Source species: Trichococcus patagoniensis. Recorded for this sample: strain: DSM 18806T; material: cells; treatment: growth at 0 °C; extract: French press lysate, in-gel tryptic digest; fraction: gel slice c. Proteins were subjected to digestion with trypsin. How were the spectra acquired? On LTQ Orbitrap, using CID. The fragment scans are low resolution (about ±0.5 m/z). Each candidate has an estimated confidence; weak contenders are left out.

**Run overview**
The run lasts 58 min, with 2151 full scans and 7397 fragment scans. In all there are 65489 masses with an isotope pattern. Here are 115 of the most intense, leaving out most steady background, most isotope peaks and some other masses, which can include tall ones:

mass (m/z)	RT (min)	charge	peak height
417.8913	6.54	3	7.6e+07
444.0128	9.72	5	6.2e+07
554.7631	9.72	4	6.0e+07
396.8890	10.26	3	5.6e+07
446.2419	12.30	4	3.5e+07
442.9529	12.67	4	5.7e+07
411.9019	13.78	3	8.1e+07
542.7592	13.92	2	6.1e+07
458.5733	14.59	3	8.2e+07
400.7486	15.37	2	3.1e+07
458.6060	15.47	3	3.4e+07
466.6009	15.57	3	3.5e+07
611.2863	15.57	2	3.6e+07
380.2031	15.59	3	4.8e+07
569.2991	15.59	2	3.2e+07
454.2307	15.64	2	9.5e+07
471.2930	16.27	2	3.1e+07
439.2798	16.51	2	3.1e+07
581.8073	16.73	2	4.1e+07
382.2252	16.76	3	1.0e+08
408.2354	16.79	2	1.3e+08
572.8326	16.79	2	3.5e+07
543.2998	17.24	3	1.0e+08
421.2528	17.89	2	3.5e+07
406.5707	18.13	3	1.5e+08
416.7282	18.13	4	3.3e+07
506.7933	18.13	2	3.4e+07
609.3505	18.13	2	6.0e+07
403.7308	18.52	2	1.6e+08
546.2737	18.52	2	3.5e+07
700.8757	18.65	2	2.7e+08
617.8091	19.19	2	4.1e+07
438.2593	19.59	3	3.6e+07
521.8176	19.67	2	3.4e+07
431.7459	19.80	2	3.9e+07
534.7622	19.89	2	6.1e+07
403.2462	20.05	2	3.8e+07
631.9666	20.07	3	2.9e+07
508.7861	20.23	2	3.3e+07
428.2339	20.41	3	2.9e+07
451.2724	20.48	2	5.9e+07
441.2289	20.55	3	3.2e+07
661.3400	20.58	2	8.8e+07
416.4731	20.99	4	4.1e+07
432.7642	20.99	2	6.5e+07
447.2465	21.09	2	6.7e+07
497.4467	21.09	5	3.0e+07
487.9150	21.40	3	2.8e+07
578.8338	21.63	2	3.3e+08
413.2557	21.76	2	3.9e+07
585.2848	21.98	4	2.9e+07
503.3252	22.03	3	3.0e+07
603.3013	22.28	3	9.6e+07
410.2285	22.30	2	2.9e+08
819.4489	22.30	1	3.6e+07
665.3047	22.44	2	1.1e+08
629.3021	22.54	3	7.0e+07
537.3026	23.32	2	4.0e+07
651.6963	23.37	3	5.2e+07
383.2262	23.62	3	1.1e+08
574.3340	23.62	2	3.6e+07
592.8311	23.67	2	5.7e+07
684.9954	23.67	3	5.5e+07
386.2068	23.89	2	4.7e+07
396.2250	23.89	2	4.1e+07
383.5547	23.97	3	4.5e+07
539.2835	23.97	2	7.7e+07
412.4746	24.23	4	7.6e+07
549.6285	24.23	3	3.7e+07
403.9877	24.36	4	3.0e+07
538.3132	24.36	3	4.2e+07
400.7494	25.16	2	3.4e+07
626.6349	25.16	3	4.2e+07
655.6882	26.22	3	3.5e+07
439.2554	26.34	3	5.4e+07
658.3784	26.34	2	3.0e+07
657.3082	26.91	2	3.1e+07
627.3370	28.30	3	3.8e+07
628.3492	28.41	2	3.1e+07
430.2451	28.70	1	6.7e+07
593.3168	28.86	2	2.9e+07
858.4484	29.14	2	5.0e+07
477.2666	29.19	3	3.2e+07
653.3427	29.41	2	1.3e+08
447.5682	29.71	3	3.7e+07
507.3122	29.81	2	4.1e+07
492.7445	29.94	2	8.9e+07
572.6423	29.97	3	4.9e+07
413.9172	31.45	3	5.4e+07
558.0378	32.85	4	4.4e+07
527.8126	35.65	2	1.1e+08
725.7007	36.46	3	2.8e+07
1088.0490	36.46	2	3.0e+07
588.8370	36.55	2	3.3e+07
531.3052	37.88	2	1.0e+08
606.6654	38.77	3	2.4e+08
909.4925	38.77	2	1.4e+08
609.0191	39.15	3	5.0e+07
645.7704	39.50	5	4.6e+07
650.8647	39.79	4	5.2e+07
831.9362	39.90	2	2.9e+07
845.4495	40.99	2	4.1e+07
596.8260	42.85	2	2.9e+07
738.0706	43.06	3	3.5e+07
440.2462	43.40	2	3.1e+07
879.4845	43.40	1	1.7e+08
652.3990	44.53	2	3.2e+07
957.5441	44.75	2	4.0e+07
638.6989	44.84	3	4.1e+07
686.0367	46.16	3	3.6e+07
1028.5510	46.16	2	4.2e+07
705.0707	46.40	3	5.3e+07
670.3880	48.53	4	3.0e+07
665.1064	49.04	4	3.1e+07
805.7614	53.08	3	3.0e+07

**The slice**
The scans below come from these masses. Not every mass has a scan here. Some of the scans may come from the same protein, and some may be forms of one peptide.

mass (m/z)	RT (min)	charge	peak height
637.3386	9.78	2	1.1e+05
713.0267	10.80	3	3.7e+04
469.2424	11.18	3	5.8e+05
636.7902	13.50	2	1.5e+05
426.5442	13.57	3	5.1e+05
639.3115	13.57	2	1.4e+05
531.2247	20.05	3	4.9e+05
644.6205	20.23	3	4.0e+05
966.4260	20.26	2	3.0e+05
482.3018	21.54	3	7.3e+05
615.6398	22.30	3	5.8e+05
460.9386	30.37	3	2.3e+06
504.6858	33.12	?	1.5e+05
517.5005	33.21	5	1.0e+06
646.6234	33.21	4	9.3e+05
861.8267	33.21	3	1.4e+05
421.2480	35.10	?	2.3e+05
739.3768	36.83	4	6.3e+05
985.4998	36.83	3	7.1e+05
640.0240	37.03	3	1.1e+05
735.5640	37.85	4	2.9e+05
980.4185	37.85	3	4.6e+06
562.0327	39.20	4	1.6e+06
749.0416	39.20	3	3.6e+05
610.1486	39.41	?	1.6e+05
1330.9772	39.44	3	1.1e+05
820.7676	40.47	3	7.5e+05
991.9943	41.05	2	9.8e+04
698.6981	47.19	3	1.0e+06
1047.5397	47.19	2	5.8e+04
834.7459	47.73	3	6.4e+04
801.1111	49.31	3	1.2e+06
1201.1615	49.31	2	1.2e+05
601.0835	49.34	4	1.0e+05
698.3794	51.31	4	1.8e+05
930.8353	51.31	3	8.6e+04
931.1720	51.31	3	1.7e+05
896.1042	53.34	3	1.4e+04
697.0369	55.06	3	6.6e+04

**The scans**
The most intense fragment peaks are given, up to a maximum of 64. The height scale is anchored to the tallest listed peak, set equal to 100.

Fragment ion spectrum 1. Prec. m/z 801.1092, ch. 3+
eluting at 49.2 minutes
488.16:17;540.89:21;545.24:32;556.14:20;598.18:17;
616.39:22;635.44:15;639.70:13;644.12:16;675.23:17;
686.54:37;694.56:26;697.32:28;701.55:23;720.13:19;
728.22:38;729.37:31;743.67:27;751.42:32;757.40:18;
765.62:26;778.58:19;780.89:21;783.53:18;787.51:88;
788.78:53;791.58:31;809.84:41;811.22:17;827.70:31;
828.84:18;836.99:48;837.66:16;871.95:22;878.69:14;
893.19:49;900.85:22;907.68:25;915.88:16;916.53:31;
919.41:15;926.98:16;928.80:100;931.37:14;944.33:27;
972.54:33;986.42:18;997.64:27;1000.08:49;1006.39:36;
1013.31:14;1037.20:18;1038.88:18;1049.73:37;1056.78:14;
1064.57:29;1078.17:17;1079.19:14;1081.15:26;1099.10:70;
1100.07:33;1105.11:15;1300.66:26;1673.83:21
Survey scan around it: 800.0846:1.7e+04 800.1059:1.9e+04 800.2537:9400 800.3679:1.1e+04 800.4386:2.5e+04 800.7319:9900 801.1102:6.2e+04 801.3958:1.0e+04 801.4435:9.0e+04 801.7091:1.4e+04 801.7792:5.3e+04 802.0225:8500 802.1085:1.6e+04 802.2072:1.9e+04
Peptide: TATIALTNVTLPYALEIANQGAR (prob. 90%)
Protein: Alanine dehydrogenase (C8U37_10420, A0A2T5INL8)
Annotation:
mz,ion
545.24,y5
616.39,y6
836.99,b16++
893.19,b17++
915.88,y17++
928.80,b18++
972.54,y18++
986.42,b10 or b19++
1064.57,y20++
1105.11,b22-H2O++

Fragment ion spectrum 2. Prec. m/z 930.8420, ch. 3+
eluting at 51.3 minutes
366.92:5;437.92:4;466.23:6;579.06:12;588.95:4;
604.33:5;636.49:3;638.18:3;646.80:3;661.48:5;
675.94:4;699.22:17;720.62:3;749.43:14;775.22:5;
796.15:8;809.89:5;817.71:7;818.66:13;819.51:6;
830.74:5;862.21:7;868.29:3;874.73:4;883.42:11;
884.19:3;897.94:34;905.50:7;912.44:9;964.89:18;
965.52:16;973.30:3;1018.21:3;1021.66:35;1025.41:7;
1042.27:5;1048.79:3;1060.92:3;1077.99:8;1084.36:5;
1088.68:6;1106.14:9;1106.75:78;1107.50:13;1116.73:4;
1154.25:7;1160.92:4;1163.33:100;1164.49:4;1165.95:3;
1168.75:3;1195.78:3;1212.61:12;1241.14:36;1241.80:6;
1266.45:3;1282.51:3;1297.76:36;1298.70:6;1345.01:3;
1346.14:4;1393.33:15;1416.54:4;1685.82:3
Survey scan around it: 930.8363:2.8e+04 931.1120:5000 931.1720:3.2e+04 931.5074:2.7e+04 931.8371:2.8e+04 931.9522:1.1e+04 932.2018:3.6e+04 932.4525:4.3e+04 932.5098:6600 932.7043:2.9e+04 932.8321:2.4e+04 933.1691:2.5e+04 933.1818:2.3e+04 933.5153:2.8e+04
Peptide: VPLGVIGIIYESRPNVTADASALC[Carbamidomethyl]FK (prob. 99%)
Protein: Gamma-glutamyl phosphate reductase (proA, A0A2T5IFT1)
Annotation:
mz,ion
366.92,b4
579.06,b6
638.18,y5
699.22,b13++
749.43,b8
775.22,y14++
796.15,y7
818.66,y15++
862.21,b9
883.42,y16++
897.94,y25+++
964.89,y17++
1021.66,y18++
1025.41,b10
1077.99,y19++
1106.75,y20++
1163.33,y21++
1212.61,y22++
1241.14,y23++
1297.76,y24++
1346.14,y25++
1393.33,y13

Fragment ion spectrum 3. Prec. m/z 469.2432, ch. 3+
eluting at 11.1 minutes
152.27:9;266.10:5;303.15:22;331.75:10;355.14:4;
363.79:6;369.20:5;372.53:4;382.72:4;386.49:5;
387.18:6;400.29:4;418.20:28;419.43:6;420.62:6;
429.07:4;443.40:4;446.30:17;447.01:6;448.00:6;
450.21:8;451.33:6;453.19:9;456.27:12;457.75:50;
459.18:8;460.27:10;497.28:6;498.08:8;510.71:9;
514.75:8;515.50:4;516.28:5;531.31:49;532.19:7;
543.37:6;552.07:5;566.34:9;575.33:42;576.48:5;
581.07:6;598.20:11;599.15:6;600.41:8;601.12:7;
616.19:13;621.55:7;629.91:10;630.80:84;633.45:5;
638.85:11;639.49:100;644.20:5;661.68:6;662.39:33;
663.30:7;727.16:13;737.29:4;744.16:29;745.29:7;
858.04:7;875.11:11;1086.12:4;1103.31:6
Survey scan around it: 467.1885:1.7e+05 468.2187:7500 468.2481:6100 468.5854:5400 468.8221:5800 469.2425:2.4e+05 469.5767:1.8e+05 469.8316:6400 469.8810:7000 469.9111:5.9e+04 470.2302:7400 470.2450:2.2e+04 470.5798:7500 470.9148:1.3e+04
Peptide: KQEETQMLDRK (prob. 99%)
Protein: Uncharacterized protein YacL (C8U37_11172, A0A2T5IJJ4)
Annotation:
mz,ion
152.27,y2++
266.10,y4++
303.15,y2
331.75,y5++
369.20,b3-NH3
372.53,b6++
418.20,y3
446.30,y7++
510.71,y8++
531.31,y4
532.19,y4 isotope
566.34,y9-H2O++
575.33,y9++
598.20,b5-H2O
616.19,b5
630.80,b10++
639.49,y10++
662.39,y5
663.30,y5 isotope
744.16,b6
745.29,b6 isotope
1103.31,b9

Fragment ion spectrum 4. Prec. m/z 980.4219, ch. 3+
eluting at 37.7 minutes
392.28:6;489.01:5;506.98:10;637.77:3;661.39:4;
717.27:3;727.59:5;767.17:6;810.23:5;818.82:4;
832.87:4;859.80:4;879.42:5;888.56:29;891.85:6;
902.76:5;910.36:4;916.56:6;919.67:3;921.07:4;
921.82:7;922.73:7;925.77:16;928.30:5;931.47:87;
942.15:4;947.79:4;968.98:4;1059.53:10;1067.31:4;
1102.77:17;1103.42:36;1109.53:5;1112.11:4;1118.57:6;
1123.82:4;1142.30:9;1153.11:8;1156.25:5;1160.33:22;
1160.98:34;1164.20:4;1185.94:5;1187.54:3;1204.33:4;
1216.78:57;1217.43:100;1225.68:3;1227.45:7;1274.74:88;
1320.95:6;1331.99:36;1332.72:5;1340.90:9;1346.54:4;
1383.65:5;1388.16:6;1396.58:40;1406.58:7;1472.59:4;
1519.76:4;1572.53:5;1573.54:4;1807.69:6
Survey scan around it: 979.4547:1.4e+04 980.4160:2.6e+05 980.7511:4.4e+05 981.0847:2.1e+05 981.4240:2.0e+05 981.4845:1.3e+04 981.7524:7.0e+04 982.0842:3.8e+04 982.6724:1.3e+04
Peptide: TM[Oxidation]LEKLEDDDDVSEVFHNADLDDEE (prob. 99%)
Protein: Probable transcriptional regulatory protein C8U37_109109 (C8U37_109109, A0A2T5IKK8)
Annotation:
mz,ion
392.28,y3
506.98,y4
661.39,b11++
818.82,b14++
888.56,b23+++
925.77,b24-H2O+++ or b24-NH3+++
931.47,b24+++
942.15,b16++
1103.42,b19++
1160.33,b20++
1187.54,y10-NH3
1204.33,y10
1217.43,b21++
1274.74,b22++
1331.99,b23++
1396.58,b24++
1519.76,y13

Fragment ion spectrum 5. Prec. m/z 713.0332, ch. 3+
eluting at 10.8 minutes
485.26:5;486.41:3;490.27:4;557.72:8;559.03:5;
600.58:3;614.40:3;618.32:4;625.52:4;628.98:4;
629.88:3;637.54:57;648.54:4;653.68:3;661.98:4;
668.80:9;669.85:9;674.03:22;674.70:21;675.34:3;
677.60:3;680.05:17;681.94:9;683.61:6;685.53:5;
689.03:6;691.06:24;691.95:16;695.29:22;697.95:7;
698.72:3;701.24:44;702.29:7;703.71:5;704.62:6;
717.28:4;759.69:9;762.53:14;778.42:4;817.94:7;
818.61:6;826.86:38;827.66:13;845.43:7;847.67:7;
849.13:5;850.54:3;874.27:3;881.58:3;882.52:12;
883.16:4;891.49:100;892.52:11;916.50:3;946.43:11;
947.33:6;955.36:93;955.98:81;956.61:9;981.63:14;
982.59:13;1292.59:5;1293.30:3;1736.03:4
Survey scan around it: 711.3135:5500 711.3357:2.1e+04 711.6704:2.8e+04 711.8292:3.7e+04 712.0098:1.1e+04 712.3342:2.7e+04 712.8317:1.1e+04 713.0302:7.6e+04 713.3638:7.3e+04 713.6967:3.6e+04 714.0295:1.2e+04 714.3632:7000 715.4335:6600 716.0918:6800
Peptide: VQKEESNTSTSTKVQSIDR (prob. 99%)
Protein: Glycerol operon regulatory protein (C8U37_10381, A0A2T5IPE4)
Annotation:
mz,ion
485.26,b4
490.27,y4
614.40,b5
618.32,y5
637.54,y17+++
661.98,y12++
680.05,y18+++
701.24,b6
702.29,b6 isotope
717.28,y6
762.53,y14++
817.94,y15-H2O++
826.86,y15++
845.43,y7
882.52,y16-H2O++
891.49,y16++
916.50,b8
946.43,y8
947.33,y8 isotope
955.36,y17++
1292.59,b12

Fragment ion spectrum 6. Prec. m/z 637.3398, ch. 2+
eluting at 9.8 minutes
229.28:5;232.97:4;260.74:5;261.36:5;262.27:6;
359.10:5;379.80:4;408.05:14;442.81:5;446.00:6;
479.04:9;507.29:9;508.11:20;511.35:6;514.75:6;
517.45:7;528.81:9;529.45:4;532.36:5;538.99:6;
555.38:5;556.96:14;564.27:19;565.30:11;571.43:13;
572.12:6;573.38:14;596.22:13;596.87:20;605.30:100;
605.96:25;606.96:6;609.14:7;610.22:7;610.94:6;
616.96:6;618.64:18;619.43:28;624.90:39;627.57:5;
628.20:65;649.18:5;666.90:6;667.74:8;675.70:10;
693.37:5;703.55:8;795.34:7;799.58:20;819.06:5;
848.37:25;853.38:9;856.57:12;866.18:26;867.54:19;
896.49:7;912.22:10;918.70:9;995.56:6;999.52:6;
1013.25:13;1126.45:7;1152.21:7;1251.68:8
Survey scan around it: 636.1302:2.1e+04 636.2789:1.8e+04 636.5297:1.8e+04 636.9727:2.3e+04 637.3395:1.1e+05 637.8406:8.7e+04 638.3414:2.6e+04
Peptide: M[Oxidation]IFAKPAHSQK (prob. 99%)
Protein: Uncharacterized protein YacL (C8U37_11172, A0A2T5IJJ4)
Annotation:
mz,ion
232.97,a2
260.74,b2
408.05,b3
479.04,b4
507.29,y9++
564.27,b10++ or y10++
628.20,prec-H2O++
649.18,y6-H2O
795.34,y7
848.37,y8-H2O
866.18,y8
912.22,b8
1013.25,y9
1126.45,y10

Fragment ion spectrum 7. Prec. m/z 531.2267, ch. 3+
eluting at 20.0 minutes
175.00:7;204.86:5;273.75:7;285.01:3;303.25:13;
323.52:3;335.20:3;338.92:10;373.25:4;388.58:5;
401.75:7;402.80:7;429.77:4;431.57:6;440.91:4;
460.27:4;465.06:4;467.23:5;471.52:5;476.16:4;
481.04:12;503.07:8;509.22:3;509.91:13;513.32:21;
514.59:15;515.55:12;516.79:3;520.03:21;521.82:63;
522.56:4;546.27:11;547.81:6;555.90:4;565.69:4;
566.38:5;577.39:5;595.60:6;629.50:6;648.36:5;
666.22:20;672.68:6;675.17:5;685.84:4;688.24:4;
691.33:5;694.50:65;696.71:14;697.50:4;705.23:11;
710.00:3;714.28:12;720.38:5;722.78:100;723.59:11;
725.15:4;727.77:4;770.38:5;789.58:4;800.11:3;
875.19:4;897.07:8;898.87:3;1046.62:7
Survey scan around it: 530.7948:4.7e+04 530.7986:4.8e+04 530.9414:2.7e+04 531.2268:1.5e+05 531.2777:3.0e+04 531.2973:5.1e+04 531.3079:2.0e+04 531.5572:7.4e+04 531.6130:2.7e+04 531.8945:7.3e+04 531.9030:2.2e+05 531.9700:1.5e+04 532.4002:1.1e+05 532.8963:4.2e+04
Peptide: FGGC[Carbamidomethyl]MHINEPNC[Carbamidomethyl]R (prob. 99%)
Protein: Small ribosomal subunit biogenesis GTPase RsgA (rsgA, A0A2T5IRG3)
Annotation:
mz,ion
175.00,y1
335.20,y2
514.59,b9-H2O++
520.03,y8++
546.27,y4
629.50,b11++
666.22,y10++
675.17,y5
694.50,y11++
714.28,y12-NH3++ or y12-H2O++
722.78,y12++
1046.62,b9

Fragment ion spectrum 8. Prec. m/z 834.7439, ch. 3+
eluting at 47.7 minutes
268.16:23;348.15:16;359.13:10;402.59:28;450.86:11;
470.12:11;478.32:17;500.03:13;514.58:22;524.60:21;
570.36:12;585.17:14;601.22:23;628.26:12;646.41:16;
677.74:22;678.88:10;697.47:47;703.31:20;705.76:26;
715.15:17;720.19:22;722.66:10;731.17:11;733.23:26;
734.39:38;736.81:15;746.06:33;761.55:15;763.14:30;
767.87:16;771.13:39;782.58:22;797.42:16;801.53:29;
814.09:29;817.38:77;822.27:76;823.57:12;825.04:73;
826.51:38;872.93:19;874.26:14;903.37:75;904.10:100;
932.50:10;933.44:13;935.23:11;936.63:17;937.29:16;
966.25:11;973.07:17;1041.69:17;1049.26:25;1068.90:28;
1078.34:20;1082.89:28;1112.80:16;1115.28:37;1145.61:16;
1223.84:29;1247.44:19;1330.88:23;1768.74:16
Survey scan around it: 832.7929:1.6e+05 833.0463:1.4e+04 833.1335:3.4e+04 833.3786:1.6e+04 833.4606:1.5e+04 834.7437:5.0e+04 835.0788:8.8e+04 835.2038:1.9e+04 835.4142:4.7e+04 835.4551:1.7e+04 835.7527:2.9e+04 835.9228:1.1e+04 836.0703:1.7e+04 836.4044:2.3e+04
Peptide: none found

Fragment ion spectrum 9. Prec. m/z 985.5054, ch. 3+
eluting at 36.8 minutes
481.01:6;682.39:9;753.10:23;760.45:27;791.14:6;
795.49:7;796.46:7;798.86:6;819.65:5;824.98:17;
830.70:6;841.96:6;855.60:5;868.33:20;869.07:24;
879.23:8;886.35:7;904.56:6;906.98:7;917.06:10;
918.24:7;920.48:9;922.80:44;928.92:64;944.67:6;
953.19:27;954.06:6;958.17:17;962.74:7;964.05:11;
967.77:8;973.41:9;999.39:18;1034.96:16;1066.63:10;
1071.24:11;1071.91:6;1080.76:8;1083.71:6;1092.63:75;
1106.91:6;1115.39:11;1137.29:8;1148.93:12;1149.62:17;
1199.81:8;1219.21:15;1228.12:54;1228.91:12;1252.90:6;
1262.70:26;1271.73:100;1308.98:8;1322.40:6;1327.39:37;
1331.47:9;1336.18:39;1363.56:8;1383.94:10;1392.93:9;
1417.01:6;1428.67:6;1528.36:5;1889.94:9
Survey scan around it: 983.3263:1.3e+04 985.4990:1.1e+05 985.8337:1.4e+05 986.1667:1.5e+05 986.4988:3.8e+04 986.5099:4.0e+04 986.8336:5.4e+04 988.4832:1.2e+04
Peptide: VALESGTIDAYVSERPEAISASAANSAFK (prob. 99%)
Protein: Amino acid ABC transporter substrate-binding protein (PAAT family) (C8U37_101212, A0A2T5IRC8)
Annotation:
mz,ion
682.39,y14++
760.45,y15++
795.49,y8
796.46,b15++
824.98,y16++
868.33,y17++ or b9-H2O
886.35,b9
928.92,y27+++
999.39,y19++
1034.96,y20++
1066.63,y11
1080.76,b21++
1083.71,y21-H2O++
1092.63,y21++
1148.93,y22++
1199.81,y23++
1219.21,y24-H2O++
1228.12,y24++
1262.70,y25-H2O++
1271.73,y25++
1322.40,b27-H2O++
1327.39,y26-H2O++
1331.47,b27++
1336.18,y26++
1363.56,y14
1383.94,y27-H2O++
1392.93,y27++
1428.67,y28++

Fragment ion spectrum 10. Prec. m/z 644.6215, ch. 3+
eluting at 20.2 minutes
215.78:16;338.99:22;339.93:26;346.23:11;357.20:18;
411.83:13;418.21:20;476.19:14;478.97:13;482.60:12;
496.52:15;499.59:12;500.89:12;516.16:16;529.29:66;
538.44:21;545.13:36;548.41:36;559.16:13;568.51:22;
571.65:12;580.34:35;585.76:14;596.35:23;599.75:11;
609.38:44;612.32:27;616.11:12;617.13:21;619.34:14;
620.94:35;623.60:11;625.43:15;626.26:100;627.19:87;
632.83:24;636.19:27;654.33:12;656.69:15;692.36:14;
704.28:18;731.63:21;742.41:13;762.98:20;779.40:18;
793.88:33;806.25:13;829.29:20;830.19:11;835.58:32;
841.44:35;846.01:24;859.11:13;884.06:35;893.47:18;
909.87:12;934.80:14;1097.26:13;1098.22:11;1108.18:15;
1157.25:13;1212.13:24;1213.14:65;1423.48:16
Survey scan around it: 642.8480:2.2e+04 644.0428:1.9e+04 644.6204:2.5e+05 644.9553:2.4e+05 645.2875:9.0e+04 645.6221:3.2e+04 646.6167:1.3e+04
Peptide: IDGADGYANGYDVQM[Oxidation]AQK (prob. 99%)
Protein: Amino acid ABC transporter substrate-binding protein (PAAT family) (C8U37_101212, A0A2T5IRC8)
Annotation:
mz,ion
338.99,b4-H2O
346.23,y3
357.20,b4
418.21,y7++
476.19,y4-NH3
499.59,y8++
529.29,b6
585.76,y10++
620.94,y11++
656.69,b13++
692.36,b7
779.40,y14-H2O++
793.88,b15++
829.29,b16++
835.58,y7
893.47,b17++
909.87,y17++
1097.26,b11

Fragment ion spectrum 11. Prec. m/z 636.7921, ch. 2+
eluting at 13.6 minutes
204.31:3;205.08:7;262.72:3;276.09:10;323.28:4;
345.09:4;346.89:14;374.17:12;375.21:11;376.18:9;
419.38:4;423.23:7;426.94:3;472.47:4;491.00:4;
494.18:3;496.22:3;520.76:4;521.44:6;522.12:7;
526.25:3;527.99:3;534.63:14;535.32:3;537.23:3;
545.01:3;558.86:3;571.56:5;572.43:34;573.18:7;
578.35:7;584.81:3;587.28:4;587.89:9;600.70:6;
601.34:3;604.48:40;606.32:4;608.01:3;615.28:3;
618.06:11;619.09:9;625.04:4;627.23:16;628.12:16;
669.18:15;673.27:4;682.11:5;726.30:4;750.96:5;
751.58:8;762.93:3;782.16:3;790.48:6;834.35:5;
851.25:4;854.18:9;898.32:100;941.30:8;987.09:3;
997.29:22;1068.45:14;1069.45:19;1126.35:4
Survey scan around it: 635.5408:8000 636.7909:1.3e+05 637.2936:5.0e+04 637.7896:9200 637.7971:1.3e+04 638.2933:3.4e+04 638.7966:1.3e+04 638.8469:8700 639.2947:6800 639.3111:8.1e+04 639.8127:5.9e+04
Peptide: GM[Oxidation]AVFM[Oxidation]GQSGAGK (prob. 99%)
Protein: Small ribosomal subunit biogenesis GTPase RsgA (rsgA, A0A2T5IRG3)
Annotation:
mz,ion
205.08,b2
276.09,b3
494.18,a5
522.12,b5
534.63,y11++
587.28,y7-NH3
604.48,y7
669.18,b6
726.30,b7
854.18,b8
898.32,y9
941.30,b9
997.29,y10
1068.45,y11
1069.45,b11
1126.35,b12

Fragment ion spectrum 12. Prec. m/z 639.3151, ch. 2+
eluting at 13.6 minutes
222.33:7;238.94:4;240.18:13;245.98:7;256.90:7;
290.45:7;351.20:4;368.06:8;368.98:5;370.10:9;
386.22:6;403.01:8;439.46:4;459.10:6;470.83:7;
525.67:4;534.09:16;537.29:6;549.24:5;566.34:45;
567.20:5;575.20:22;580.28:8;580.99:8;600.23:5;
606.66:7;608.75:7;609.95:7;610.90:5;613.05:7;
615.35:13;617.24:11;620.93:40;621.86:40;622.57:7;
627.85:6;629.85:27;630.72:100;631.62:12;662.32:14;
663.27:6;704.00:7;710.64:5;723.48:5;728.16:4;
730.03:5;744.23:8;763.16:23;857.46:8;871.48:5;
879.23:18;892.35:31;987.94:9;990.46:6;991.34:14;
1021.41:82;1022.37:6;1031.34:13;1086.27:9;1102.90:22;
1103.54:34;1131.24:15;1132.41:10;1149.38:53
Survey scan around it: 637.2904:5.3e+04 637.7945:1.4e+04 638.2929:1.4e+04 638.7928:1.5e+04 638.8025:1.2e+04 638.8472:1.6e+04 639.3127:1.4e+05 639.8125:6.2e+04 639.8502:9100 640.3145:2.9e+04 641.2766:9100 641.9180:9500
Against scan 3, the neutral mass is about 128.09 Da lighter. Recurring here: scan 3's b6 and b9. Moved by the same mass, divided by the ion's charge: scan 3's y4 to 403.01 (y3 here), y5 to 534.09 (y4 here), y10++ to 575.20 (y9++ here).
Peptide: KQEETQMLDR (prob. 99%)
Protein: Uncharacterized protein YacL (C8U37_11172, A0A2T5IJJ4)
Annotation:
mz,ion
240.18,b2-NH3
368.06,b3-H2O
403.01,y3
534.09,y4
566.34,y9-H2O++
575.20,y9++
630.72,prec-H2O++
662.32,y5
663.27,y5 isotope
744.23,b6
763.16,y6
857.46,b7-H2O
892.35,y7
1021.41,y8
1022.37,y8 isotope
1086.27,b9-NH3
1103.54,b9
1149.38,y9

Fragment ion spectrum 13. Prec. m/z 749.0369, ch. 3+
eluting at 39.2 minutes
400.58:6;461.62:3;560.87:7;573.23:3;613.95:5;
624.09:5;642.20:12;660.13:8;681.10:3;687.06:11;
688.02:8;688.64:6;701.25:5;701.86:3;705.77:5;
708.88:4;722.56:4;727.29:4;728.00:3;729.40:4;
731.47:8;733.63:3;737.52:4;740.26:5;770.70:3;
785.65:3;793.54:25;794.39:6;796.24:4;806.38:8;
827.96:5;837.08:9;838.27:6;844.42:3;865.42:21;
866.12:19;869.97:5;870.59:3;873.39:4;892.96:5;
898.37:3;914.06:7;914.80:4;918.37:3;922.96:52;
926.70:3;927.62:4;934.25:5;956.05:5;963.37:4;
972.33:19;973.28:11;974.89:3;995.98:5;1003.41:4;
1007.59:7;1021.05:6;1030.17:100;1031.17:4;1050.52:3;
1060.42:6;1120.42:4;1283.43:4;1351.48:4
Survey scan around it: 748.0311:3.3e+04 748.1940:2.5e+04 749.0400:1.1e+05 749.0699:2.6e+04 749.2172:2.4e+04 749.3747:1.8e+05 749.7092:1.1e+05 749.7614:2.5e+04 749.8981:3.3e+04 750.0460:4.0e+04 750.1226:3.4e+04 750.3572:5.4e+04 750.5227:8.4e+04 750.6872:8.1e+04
Peptide: SVDVDGSPFDIGGGHFLDVRR (prob. 90%)
Protein: UDP-galactopyranose mutase (C8U37_10244, A0A2T5IQ39)
Annotation:
mz,ion
573.23,b6
613.95,y11++
642.20,b7-H2O
660.13,b7
687.06,y19+++
793.54,y14++
837.08,y15++
865.42,y16++
922.96,y17++
972.33,y18++
1030.17,y19++

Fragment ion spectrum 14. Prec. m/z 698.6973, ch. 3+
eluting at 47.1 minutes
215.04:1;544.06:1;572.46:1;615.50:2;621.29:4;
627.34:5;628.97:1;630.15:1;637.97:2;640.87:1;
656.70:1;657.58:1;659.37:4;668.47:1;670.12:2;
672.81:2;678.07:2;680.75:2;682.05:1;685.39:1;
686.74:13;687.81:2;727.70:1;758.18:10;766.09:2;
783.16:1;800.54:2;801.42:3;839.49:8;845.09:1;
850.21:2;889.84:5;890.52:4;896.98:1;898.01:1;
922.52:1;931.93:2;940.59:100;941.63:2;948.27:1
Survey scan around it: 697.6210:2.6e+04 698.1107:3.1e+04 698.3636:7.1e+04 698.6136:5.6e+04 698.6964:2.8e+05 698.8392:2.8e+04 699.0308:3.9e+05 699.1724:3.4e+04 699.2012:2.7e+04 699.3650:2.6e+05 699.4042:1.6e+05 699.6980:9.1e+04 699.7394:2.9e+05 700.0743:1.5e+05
Peptide: TITTYEELVNELDEIRR (prob. 90%)
Protein: Glycerol operon regulatory protein (C8U37_10381, A0A2T5IPE4)
Annotation:
mz,ion
627.34,y15+++
758.18,y12++
801.42,y6
839.49,y13++
889.84,y14++
940.59,y15++

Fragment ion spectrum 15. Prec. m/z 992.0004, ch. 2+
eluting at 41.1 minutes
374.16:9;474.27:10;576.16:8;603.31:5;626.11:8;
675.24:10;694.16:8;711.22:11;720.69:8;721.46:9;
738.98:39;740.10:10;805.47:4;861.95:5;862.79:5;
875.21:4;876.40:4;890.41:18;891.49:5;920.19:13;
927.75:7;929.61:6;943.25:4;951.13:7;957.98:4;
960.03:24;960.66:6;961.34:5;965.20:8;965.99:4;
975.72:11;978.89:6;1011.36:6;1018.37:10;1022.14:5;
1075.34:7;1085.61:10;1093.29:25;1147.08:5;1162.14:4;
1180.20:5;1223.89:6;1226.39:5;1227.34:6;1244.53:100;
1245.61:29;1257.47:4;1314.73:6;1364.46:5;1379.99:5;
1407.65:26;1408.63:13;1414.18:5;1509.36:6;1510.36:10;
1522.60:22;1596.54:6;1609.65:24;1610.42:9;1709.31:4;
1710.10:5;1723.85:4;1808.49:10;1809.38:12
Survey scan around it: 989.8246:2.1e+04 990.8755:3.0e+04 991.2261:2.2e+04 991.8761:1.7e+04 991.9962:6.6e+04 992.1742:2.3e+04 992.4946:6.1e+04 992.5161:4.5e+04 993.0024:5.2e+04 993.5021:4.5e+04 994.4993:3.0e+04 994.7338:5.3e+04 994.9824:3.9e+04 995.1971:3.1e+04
Peptide: M[Oxidation]ILSDYPEGASSLESLVR (prob. 99%)
Protein: Small ribosomal subunit biogenesis GTPase RsgA (rsgA, A0A2T5IRG3)
Annotation:
mz,ion
374.16,b3
474.27,y4
576.16,b5
603.31,y5
711.22,a6
721.46,b6-H2O
738.98,b6
740.10,b6 isotope
805.47,y15++
861.95,y16++
890.41,y8
891.49,y8 isotope
961.34,y9
965.20,b8
1018.37,y10
1022.14,b9
1075.34,b10-H2O
1093.29,b10
1226.39,y12-H2O
1244.53,y12
1245.61,y12 isotope
1407.65,y13
1408.63,y13 isotope
1522.60,y14
1596.54,b15
1609.65,y15

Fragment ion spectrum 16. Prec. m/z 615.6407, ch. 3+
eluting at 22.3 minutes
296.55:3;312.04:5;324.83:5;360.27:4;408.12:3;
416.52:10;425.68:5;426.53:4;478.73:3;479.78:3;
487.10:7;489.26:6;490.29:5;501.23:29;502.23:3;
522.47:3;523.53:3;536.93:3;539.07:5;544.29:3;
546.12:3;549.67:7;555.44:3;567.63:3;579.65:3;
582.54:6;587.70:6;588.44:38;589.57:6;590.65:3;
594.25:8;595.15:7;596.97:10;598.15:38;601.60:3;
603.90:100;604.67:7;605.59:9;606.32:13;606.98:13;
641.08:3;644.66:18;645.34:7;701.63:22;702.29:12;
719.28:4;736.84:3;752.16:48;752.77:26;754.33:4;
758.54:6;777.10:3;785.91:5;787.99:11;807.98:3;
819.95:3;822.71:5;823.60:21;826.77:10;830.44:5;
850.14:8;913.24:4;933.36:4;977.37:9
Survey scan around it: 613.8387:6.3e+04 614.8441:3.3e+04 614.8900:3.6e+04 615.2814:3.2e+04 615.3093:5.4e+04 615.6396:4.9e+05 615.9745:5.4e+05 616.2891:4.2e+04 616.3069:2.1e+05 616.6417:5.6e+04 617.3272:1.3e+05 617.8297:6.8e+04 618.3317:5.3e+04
Peptide: QAAATNPTIM[Oxidation]TGFNVHR (prob. 99%)
Protein: Alanine dehydrogenase (C8U37_10420, A0A2T5INL8)
Annotation:
mz,ion
312.04,y2
489.26,y8++
644.66,y11++
701.63,y12++
752.16,y13++
787.99,y14++
823.60,y15++
830.44,y7
977.37,y8

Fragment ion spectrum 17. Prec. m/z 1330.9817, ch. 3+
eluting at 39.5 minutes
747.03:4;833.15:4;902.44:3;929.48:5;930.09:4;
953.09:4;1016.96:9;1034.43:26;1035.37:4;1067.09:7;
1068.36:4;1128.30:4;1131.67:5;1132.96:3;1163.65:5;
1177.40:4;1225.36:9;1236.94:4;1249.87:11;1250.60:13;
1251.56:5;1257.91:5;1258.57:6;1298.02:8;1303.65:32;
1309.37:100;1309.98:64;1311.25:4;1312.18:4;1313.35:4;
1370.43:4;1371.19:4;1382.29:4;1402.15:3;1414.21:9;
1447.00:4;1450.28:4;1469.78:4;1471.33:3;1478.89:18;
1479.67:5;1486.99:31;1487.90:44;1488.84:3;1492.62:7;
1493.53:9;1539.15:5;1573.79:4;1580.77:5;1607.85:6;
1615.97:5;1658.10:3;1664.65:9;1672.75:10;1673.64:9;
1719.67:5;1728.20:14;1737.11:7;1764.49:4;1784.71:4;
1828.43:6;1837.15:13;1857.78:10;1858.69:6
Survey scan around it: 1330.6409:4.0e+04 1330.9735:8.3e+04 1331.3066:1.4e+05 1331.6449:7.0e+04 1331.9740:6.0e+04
Peptide: M[Oxidation]AVAEQNAADGLLGKEIEYISYDNKSEPSESTSVATR selected as M+1 (prob. 90%)
Protein: Amino acid/amide ABC transporter substrate-binding protein (HAAT family) (C8U37_106109, A0A2T5IMD8)
Annotation:
mz,ion
902.44,b9
1034.43,y10
1035.37,y10 isotope
1067.09,b20++
1163.65,y11
1225.36,y34+++
1249.87,b23++
1250.60,y12
1251.56,y12 isotope
1402.15,y25++
1414.21,b26++
1478.89,b27++
1486.99,y27++
1492.62,y14
1615.97,y30++
1672.75,y31++
1837.15,y34++
1857.78,y17
1858.69,y17 isotope

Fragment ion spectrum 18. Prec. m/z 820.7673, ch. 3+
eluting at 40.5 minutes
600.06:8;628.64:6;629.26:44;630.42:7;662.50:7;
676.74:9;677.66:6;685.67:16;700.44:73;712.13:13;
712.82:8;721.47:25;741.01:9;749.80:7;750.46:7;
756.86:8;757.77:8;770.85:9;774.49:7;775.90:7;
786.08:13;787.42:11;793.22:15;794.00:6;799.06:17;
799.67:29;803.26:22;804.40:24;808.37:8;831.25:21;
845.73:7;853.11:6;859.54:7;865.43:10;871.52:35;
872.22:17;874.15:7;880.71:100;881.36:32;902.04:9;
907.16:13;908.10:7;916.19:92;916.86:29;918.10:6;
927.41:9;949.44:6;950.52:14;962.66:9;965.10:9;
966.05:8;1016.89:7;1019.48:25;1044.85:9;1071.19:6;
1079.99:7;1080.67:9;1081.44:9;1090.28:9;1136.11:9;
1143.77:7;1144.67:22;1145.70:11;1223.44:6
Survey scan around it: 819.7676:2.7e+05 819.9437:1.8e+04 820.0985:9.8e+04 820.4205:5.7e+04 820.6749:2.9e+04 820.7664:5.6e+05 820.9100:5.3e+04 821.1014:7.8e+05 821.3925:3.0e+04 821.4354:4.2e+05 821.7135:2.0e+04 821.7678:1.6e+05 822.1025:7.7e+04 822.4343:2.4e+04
Peptide: EAVETKLPNLQFAGYVAPDELR (prob. 99%)
Protein: 1,2-diacylglycerol-3-alpha-glucose alpha-1,2-glucosyltransferase (C8U37_101111, A0A2T5IR41)
Annotation:
mz,ion
629.26,y5
630.42,y5 isotope
700.44,y6
721.47,b13++
741.01,b14-H2O++
749.80,b14++
880.71,b16++
902.04,y16++
916.19,b17++
962.66,y8
965.10,b18++
1019.48,y9
1143.77,b21++

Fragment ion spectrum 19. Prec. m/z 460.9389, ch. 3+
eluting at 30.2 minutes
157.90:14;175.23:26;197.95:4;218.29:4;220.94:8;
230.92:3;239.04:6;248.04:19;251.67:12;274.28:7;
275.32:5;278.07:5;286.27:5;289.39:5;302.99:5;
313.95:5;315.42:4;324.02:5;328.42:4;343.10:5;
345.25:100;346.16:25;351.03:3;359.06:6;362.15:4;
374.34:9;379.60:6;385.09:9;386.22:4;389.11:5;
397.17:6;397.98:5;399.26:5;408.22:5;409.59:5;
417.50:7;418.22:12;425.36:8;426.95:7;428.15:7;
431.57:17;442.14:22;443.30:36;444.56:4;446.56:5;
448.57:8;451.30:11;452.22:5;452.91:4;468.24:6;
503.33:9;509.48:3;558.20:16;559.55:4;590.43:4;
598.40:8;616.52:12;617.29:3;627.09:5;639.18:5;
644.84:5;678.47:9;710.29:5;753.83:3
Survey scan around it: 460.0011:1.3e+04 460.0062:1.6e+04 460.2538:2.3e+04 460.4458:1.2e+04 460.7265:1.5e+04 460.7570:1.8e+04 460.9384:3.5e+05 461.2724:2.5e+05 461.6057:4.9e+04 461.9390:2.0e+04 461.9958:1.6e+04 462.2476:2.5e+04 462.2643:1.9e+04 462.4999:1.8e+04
Peptide: no reliable match

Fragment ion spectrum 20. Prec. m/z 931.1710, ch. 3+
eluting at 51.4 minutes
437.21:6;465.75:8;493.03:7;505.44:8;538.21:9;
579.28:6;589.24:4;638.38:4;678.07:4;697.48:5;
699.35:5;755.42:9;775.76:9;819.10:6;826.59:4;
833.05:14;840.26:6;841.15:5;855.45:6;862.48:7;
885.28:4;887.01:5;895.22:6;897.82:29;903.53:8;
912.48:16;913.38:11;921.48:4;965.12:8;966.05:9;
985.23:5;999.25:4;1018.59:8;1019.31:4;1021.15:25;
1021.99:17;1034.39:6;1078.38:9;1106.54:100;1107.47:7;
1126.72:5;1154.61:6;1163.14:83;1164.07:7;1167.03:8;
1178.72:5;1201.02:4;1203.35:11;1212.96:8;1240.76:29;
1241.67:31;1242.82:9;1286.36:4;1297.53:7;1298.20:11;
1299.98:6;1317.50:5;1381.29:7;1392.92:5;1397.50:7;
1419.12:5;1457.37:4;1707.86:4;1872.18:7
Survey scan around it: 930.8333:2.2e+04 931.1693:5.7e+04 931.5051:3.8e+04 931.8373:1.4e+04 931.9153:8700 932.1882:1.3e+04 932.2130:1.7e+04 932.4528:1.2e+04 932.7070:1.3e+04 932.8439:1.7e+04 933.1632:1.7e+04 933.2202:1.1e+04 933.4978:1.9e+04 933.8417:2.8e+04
Peptide: VPLGVIGIIYESRPNVTADASALC[Carbamidomethyl]FK selected as M+1 (prob. 80%)
Protein: Gamma-glutamyl phosphate reductase (proA, A0A2T5IFT1), if the peptide is right
Annotation:
mz,ion
437.21,y3-NH3
579.28,b6
638.38,y5
697.48,y13++
699.35,b13++
775.76,y14++ or y21+++
819.10,y15++
862.48,b9
897.82,y25+++
965.12,y17++
1078.38,y19++
1106.54,y20++
1126.72,a11
1163.14,y21++
1212.96,y22++
1241.67,b12
1242.82,b12 isotope
1707.86,b16

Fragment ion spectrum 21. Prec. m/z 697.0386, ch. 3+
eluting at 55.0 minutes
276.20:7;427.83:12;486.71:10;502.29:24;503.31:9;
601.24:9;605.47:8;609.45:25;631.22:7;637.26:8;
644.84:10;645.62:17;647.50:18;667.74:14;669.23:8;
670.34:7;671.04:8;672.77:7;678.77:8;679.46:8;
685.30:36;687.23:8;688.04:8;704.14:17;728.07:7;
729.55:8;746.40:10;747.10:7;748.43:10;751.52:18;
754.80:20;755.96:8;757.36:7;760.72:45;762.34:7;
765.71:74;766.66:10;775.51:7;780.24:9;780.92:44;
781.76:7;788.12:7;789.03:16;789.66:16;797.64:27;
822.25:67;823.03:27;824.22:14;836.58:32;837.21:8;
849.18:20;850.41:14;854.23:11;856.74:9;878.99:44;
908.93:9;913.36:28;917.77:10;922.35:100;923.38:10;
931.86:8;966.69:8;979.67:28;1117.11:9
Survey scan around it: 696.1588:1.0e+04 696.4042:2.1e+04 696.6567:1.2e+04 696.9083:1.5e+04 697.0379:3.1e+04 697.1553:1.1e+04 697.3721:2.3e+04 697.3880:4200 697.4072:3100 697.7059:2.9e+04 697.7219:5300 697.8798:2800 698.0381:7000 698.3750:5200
Peptide: MNSLLQEMGIAAKAAANSLR (prob. 90%)
Protein: Gamma-glutamyl phosphate reductase (proA, A0A2T5IFT1)
Annotation:
mz,ion
486.71,y10++
631.22,y6
637.26,y13++
685.30,b13-H2O++ or y7-NH3
687.23,b6
765.71,b15++ or y15++
822.25,y16++
878.99,y17++
922.35,y18++
979.67,y19++

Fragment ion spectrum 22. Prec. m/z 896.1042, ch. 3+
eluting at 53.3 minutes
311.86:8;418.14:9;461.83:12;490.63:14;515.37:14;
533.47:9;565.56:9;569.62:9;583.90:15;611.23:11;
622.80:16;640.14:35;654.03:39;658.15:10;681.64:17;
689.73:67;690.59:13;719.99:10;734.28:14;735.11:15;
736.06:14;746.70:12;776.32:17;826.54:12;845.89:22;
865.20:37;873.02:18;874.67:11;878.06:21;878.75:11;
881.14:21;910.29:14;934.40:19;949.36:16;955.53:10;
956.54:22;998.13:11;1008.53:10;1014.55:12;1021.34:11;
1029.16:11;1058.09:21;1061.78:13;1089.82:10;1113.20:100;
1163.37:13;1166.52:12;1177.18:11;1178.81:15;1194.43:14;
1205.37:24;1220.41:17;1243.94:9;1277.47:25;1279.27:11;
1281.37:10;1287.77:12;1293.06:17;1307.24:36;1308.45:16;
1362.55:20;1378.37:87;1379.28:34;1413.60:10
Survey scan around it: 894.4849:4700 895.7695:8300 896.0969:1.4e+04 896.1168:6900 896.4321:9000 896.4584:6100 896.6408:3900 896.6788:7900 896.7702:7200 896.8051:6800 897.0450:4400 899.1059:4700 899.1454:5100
Peptide: GM[Oxidation]ADSFKEIAQLPDPIGYVEEMTK selected as M+1 (prob. 90%)
Protein: Gamma-glutamyl phosphate reductase (proA, A0A2T5IFT1)
Annotation:
mz,ion
533.47,b10++
654.03,b12++
689.73,y12++
735.11,b7-H2O
746.70,y13++
845.89,y15++
865.20,b16++
881.14,y7-H2O
1089.82,b20++
1166.52,y10
1194.43,b11
1205.37,y21++
1281.37,y11
1307.24,b12
1378.37,y12
1379.28,y12 isotope

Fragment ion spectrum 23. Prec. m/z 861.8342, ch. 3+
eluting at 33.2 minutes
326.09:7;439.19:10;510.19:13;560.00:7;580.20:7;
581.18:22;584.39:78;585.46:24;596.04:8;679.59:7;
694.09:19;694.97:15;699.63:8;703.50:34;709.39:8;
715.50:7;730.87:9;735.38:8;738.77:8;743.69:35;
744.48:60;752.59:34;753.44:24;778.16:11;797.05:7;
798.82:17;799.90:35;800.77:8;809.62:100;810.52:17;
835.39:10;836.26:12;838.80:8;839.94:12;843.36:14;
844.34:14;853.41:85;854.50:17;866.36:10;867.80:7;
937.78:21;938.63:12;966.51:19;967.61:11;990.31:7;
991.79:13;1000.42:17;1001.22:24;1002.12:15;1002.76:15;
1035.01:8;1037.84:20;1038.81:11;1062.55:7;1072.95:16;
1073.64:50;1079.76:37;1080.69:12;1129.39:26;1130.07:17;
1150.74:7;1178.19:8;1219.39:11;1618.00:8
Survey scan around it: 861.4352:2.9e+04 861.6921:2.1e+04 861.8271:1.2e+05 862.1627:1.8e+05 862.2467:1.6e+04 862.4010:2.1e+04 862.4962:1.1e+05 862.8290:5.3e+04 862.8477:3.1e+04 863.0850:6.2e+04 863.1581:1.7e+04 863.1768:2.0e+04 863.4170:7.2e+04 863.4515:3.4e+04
Peptide: STHIAAKPGQIAETVLLPGDPLRAK (prob. 99%)
Protein: Purine nucleoside phosphorylase DeoD-type (deoD, A0A2T5IKW3)
Annotation:
mz,ion
326.09,b3
439.19,b4
510.19,b5
581.18,b6
584.39,y5
585.46,y5 isotope
703.50,b14++
709.39,b7
752.59,b15++
797.05,y15++
809.62,b16++
835.39,y8-H2O or a9
853.41,y8
854.50,y8 isotope
866.36,b17++
966.51,y9
967.61,y9 isotope
1000.42,b20++
1037.84,y20++
1062.55,y10-NH3
1072.95,y21++
1079.76,y10
1080.69,y10 isotope
1130.07,y22++
1219.39,b24++
1618.00,b16

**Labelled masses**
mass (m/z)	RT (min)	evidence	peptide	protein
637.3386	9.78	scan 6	M[Oxidation]IFAKPAHSQK	Uncharacterized protein YacL (A0A2T5IJJ4)
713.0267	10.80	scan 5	VQKEESNTSTSTKVQSIDR	Glycerol operon regulatory protein (A0A2T5IPE4)
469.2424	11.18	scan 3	KQEETQMLDRK	Uncharacterized protein YacL (A0A2T5IJJ4)
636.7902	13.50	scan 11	GM[Oxidation]AVFM[Oxidation]GQSGAGK	rsgA
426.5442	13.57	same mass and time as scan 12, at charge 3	KQEETQMLDR	Uncharacterized protein YacL (A0A2T5IJJ4)
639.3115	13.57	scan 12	KQEETQMLDR	Uncharacterized protein YacL (A0A2T5IJJ4)
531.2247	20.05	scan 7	FGGC[Carbamidomethyl]MHINEPNC[Carbamidomethyl]R	rsgA
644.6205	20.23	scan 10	IDGADGYANGYDVQM[Oxidation]AQK	Amino acid ABC transporter substrate-binding protein (PAAT family) (A0A2T5IRC8)
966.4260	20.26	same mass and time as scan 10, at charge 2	IDGADGYANGYDVQM[Oxidation]AQK	Amino acid ABC transporter substrate-binding protein (PAAT family) (A0A2T5IRC8)
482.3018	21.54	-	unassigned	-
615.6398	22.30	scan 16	QAAATNPTIM[Oxidation]TGFNVHR	Alanine dehydrogenase (A0A2T5INL8)
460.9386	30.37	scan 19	unassigned	-
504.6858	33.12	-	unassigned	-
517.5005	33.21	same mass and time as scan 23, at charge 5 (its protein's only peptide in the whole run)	STHIAAKPGQIAETVLLPGDPLRAK	deoD (rests on one peptide)
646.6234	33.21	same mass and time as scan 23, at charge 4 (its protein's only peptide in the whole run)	STHIAAKPGQIAETVLLPGDPLRAK	deoD (rests on one peptide)
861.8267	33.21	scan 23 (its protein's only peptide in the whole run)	STHIAAKPGQIAETVLLPGDPLRAK	deoD (rests on one peptide)
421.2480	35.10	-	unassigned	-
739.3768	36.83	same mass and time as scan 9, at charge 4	VALESGTIDAYVSERPEAISASAANSAFK	Amino acid ABC transporter substrate-binding protein (PAAT family) (A0A2T5IRC8)
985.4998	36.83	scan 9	VALESGTIDAYVSERPEAISASAANSAFK	Amino acid ABC transporter substrate-binding protein (PAAT family) (A0A2T5IRC8)
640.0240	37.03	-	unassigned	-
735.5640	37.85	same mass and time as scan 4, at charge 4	TM[Oxidation]LEKLEDDDDVSEVFHNADLDDEE	Probable transcriptional regulatory protein C8U37_109109 (A0A2T5IKK8)
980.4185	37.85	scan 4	TM[Oxidation]LEKLEDDDDVSEVFHNADLDDEE	Probable transcriptional regulatory protein C8U37_109109 (A0A2T5IKK8)
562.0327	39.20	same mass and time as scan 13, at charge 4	SVDVDGSPFDIGGGHFLDVRR	UDP-galactopyranose mutase (A0A2T5IQ39)
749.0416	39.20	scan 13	SVDVDGSPFDIGGGHFLDVRR	UDP-galactopyranose mutase (A0A2T5IQ39)
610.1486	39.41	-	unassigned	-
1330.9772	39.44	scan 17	M[Oxidation]AVAEQNAADGLLGKEIEYISYDNKSEPSESTSVATR selected as M+1	Amino acid/amide ABC transporter substrate-binding protein (HAAT family) (A0A2T5IMD8)
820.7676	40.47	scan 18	EAVETKLPNLQFAGYVAPDELR	1,2-diacylglycerol-3-alpha-glucose alpha-1,2-glucosyltransferase (A0A2T5IR41)
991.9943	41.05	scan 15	M[Oxidation]ILSDYPEGASSLESLVR	rsgA
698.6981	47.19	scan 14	TITTYEELVNELDEIRR	Glycerol operon regulatory protein (A0A2T5IPE4)
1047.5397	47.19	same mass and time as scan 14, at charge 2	TITTYEELVNELDEIRR	Glycerol operon regulatory protein (A0A2T5IPE4)
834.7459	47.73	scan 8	unassigned	-
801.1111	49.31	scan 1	TATIALTNVTLPYALEIANQGAR	Alanine dehydrogenase (A0A2T5INL8)
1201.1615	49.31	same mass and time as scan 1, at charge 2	TATIALTNVTLPYALEIANQGAR	Alanine dehydrogenase (A0A2T5INL8)
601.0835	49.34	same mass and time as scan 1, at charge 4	TATIALTNVTLPYALEIANQGAR	Alanine dehydrogenase (A0A2T5INL8)
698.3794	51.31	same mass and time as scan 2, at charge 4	VPLGVIGIIYESRPNVTADASALC[Carbamidomethyl]FK	proA
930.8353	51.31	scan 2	VPLGVIGIIYESRPNVTADASALC[Carbamidomethyl]FK	proA
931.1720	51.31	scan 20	VPLGVIGIIYESRPNVTADASALC[Carbamidomethyl]FK selected as M+1 (uncertain)	proA, if the peptide is right
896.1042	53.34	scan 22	GM[Oxidation]ADSFKEIAQLPDPIGYVEEMTK selected as M+1	proA
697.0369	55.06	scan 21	MNSLLQEMGIAAKAAANSLR	proA

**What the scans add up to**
- Scans 1 and 16: 2 peptides of Alanine dehydrogenase (C8U37_10420, A0A2T5INL8). These scans cover residues 311-350 of its 373 residues.
- Scans 2, 21 and 22: 3 peptides of Gamma-glutamyl phosphate reductase (proA, A0A2T5IFT1). These scans cover residues 1-20, 78-101 and 113-138 of its 416 residues. Scan 20 may belong here too.
- Scans 3, 6 and 12: 3 peptides of Uncharacterized protein YacL (C8U37_11172, A0A2T5IJJ4). These scans cover residues 146-156 and 351-361 of its 364 residues.
- Scans 5 and 14: 2 peptides of Glycerol operon regulatory protein (C8U37_10381, A0A2T5IPE4). These scans cover residues 2-20 and 178-194 of its 259 residues.
- Scans 7, 11 and 15: 3 peptides of Small ribosomal subunit biogenesis GTPase RsgA (rsgA, A0A2T5IRG3). These scans cover residues 139-156, 161-173 and 250-262 of its 300 residues.
- Scans 9 and 10: 2 peptides of Amino acid ABC transporter substrate-binding protein (PAAT family) (C8U37_101212, A0A2T5IRC8). These scans cover residues 67-84 and 196-224 of its 284 residues.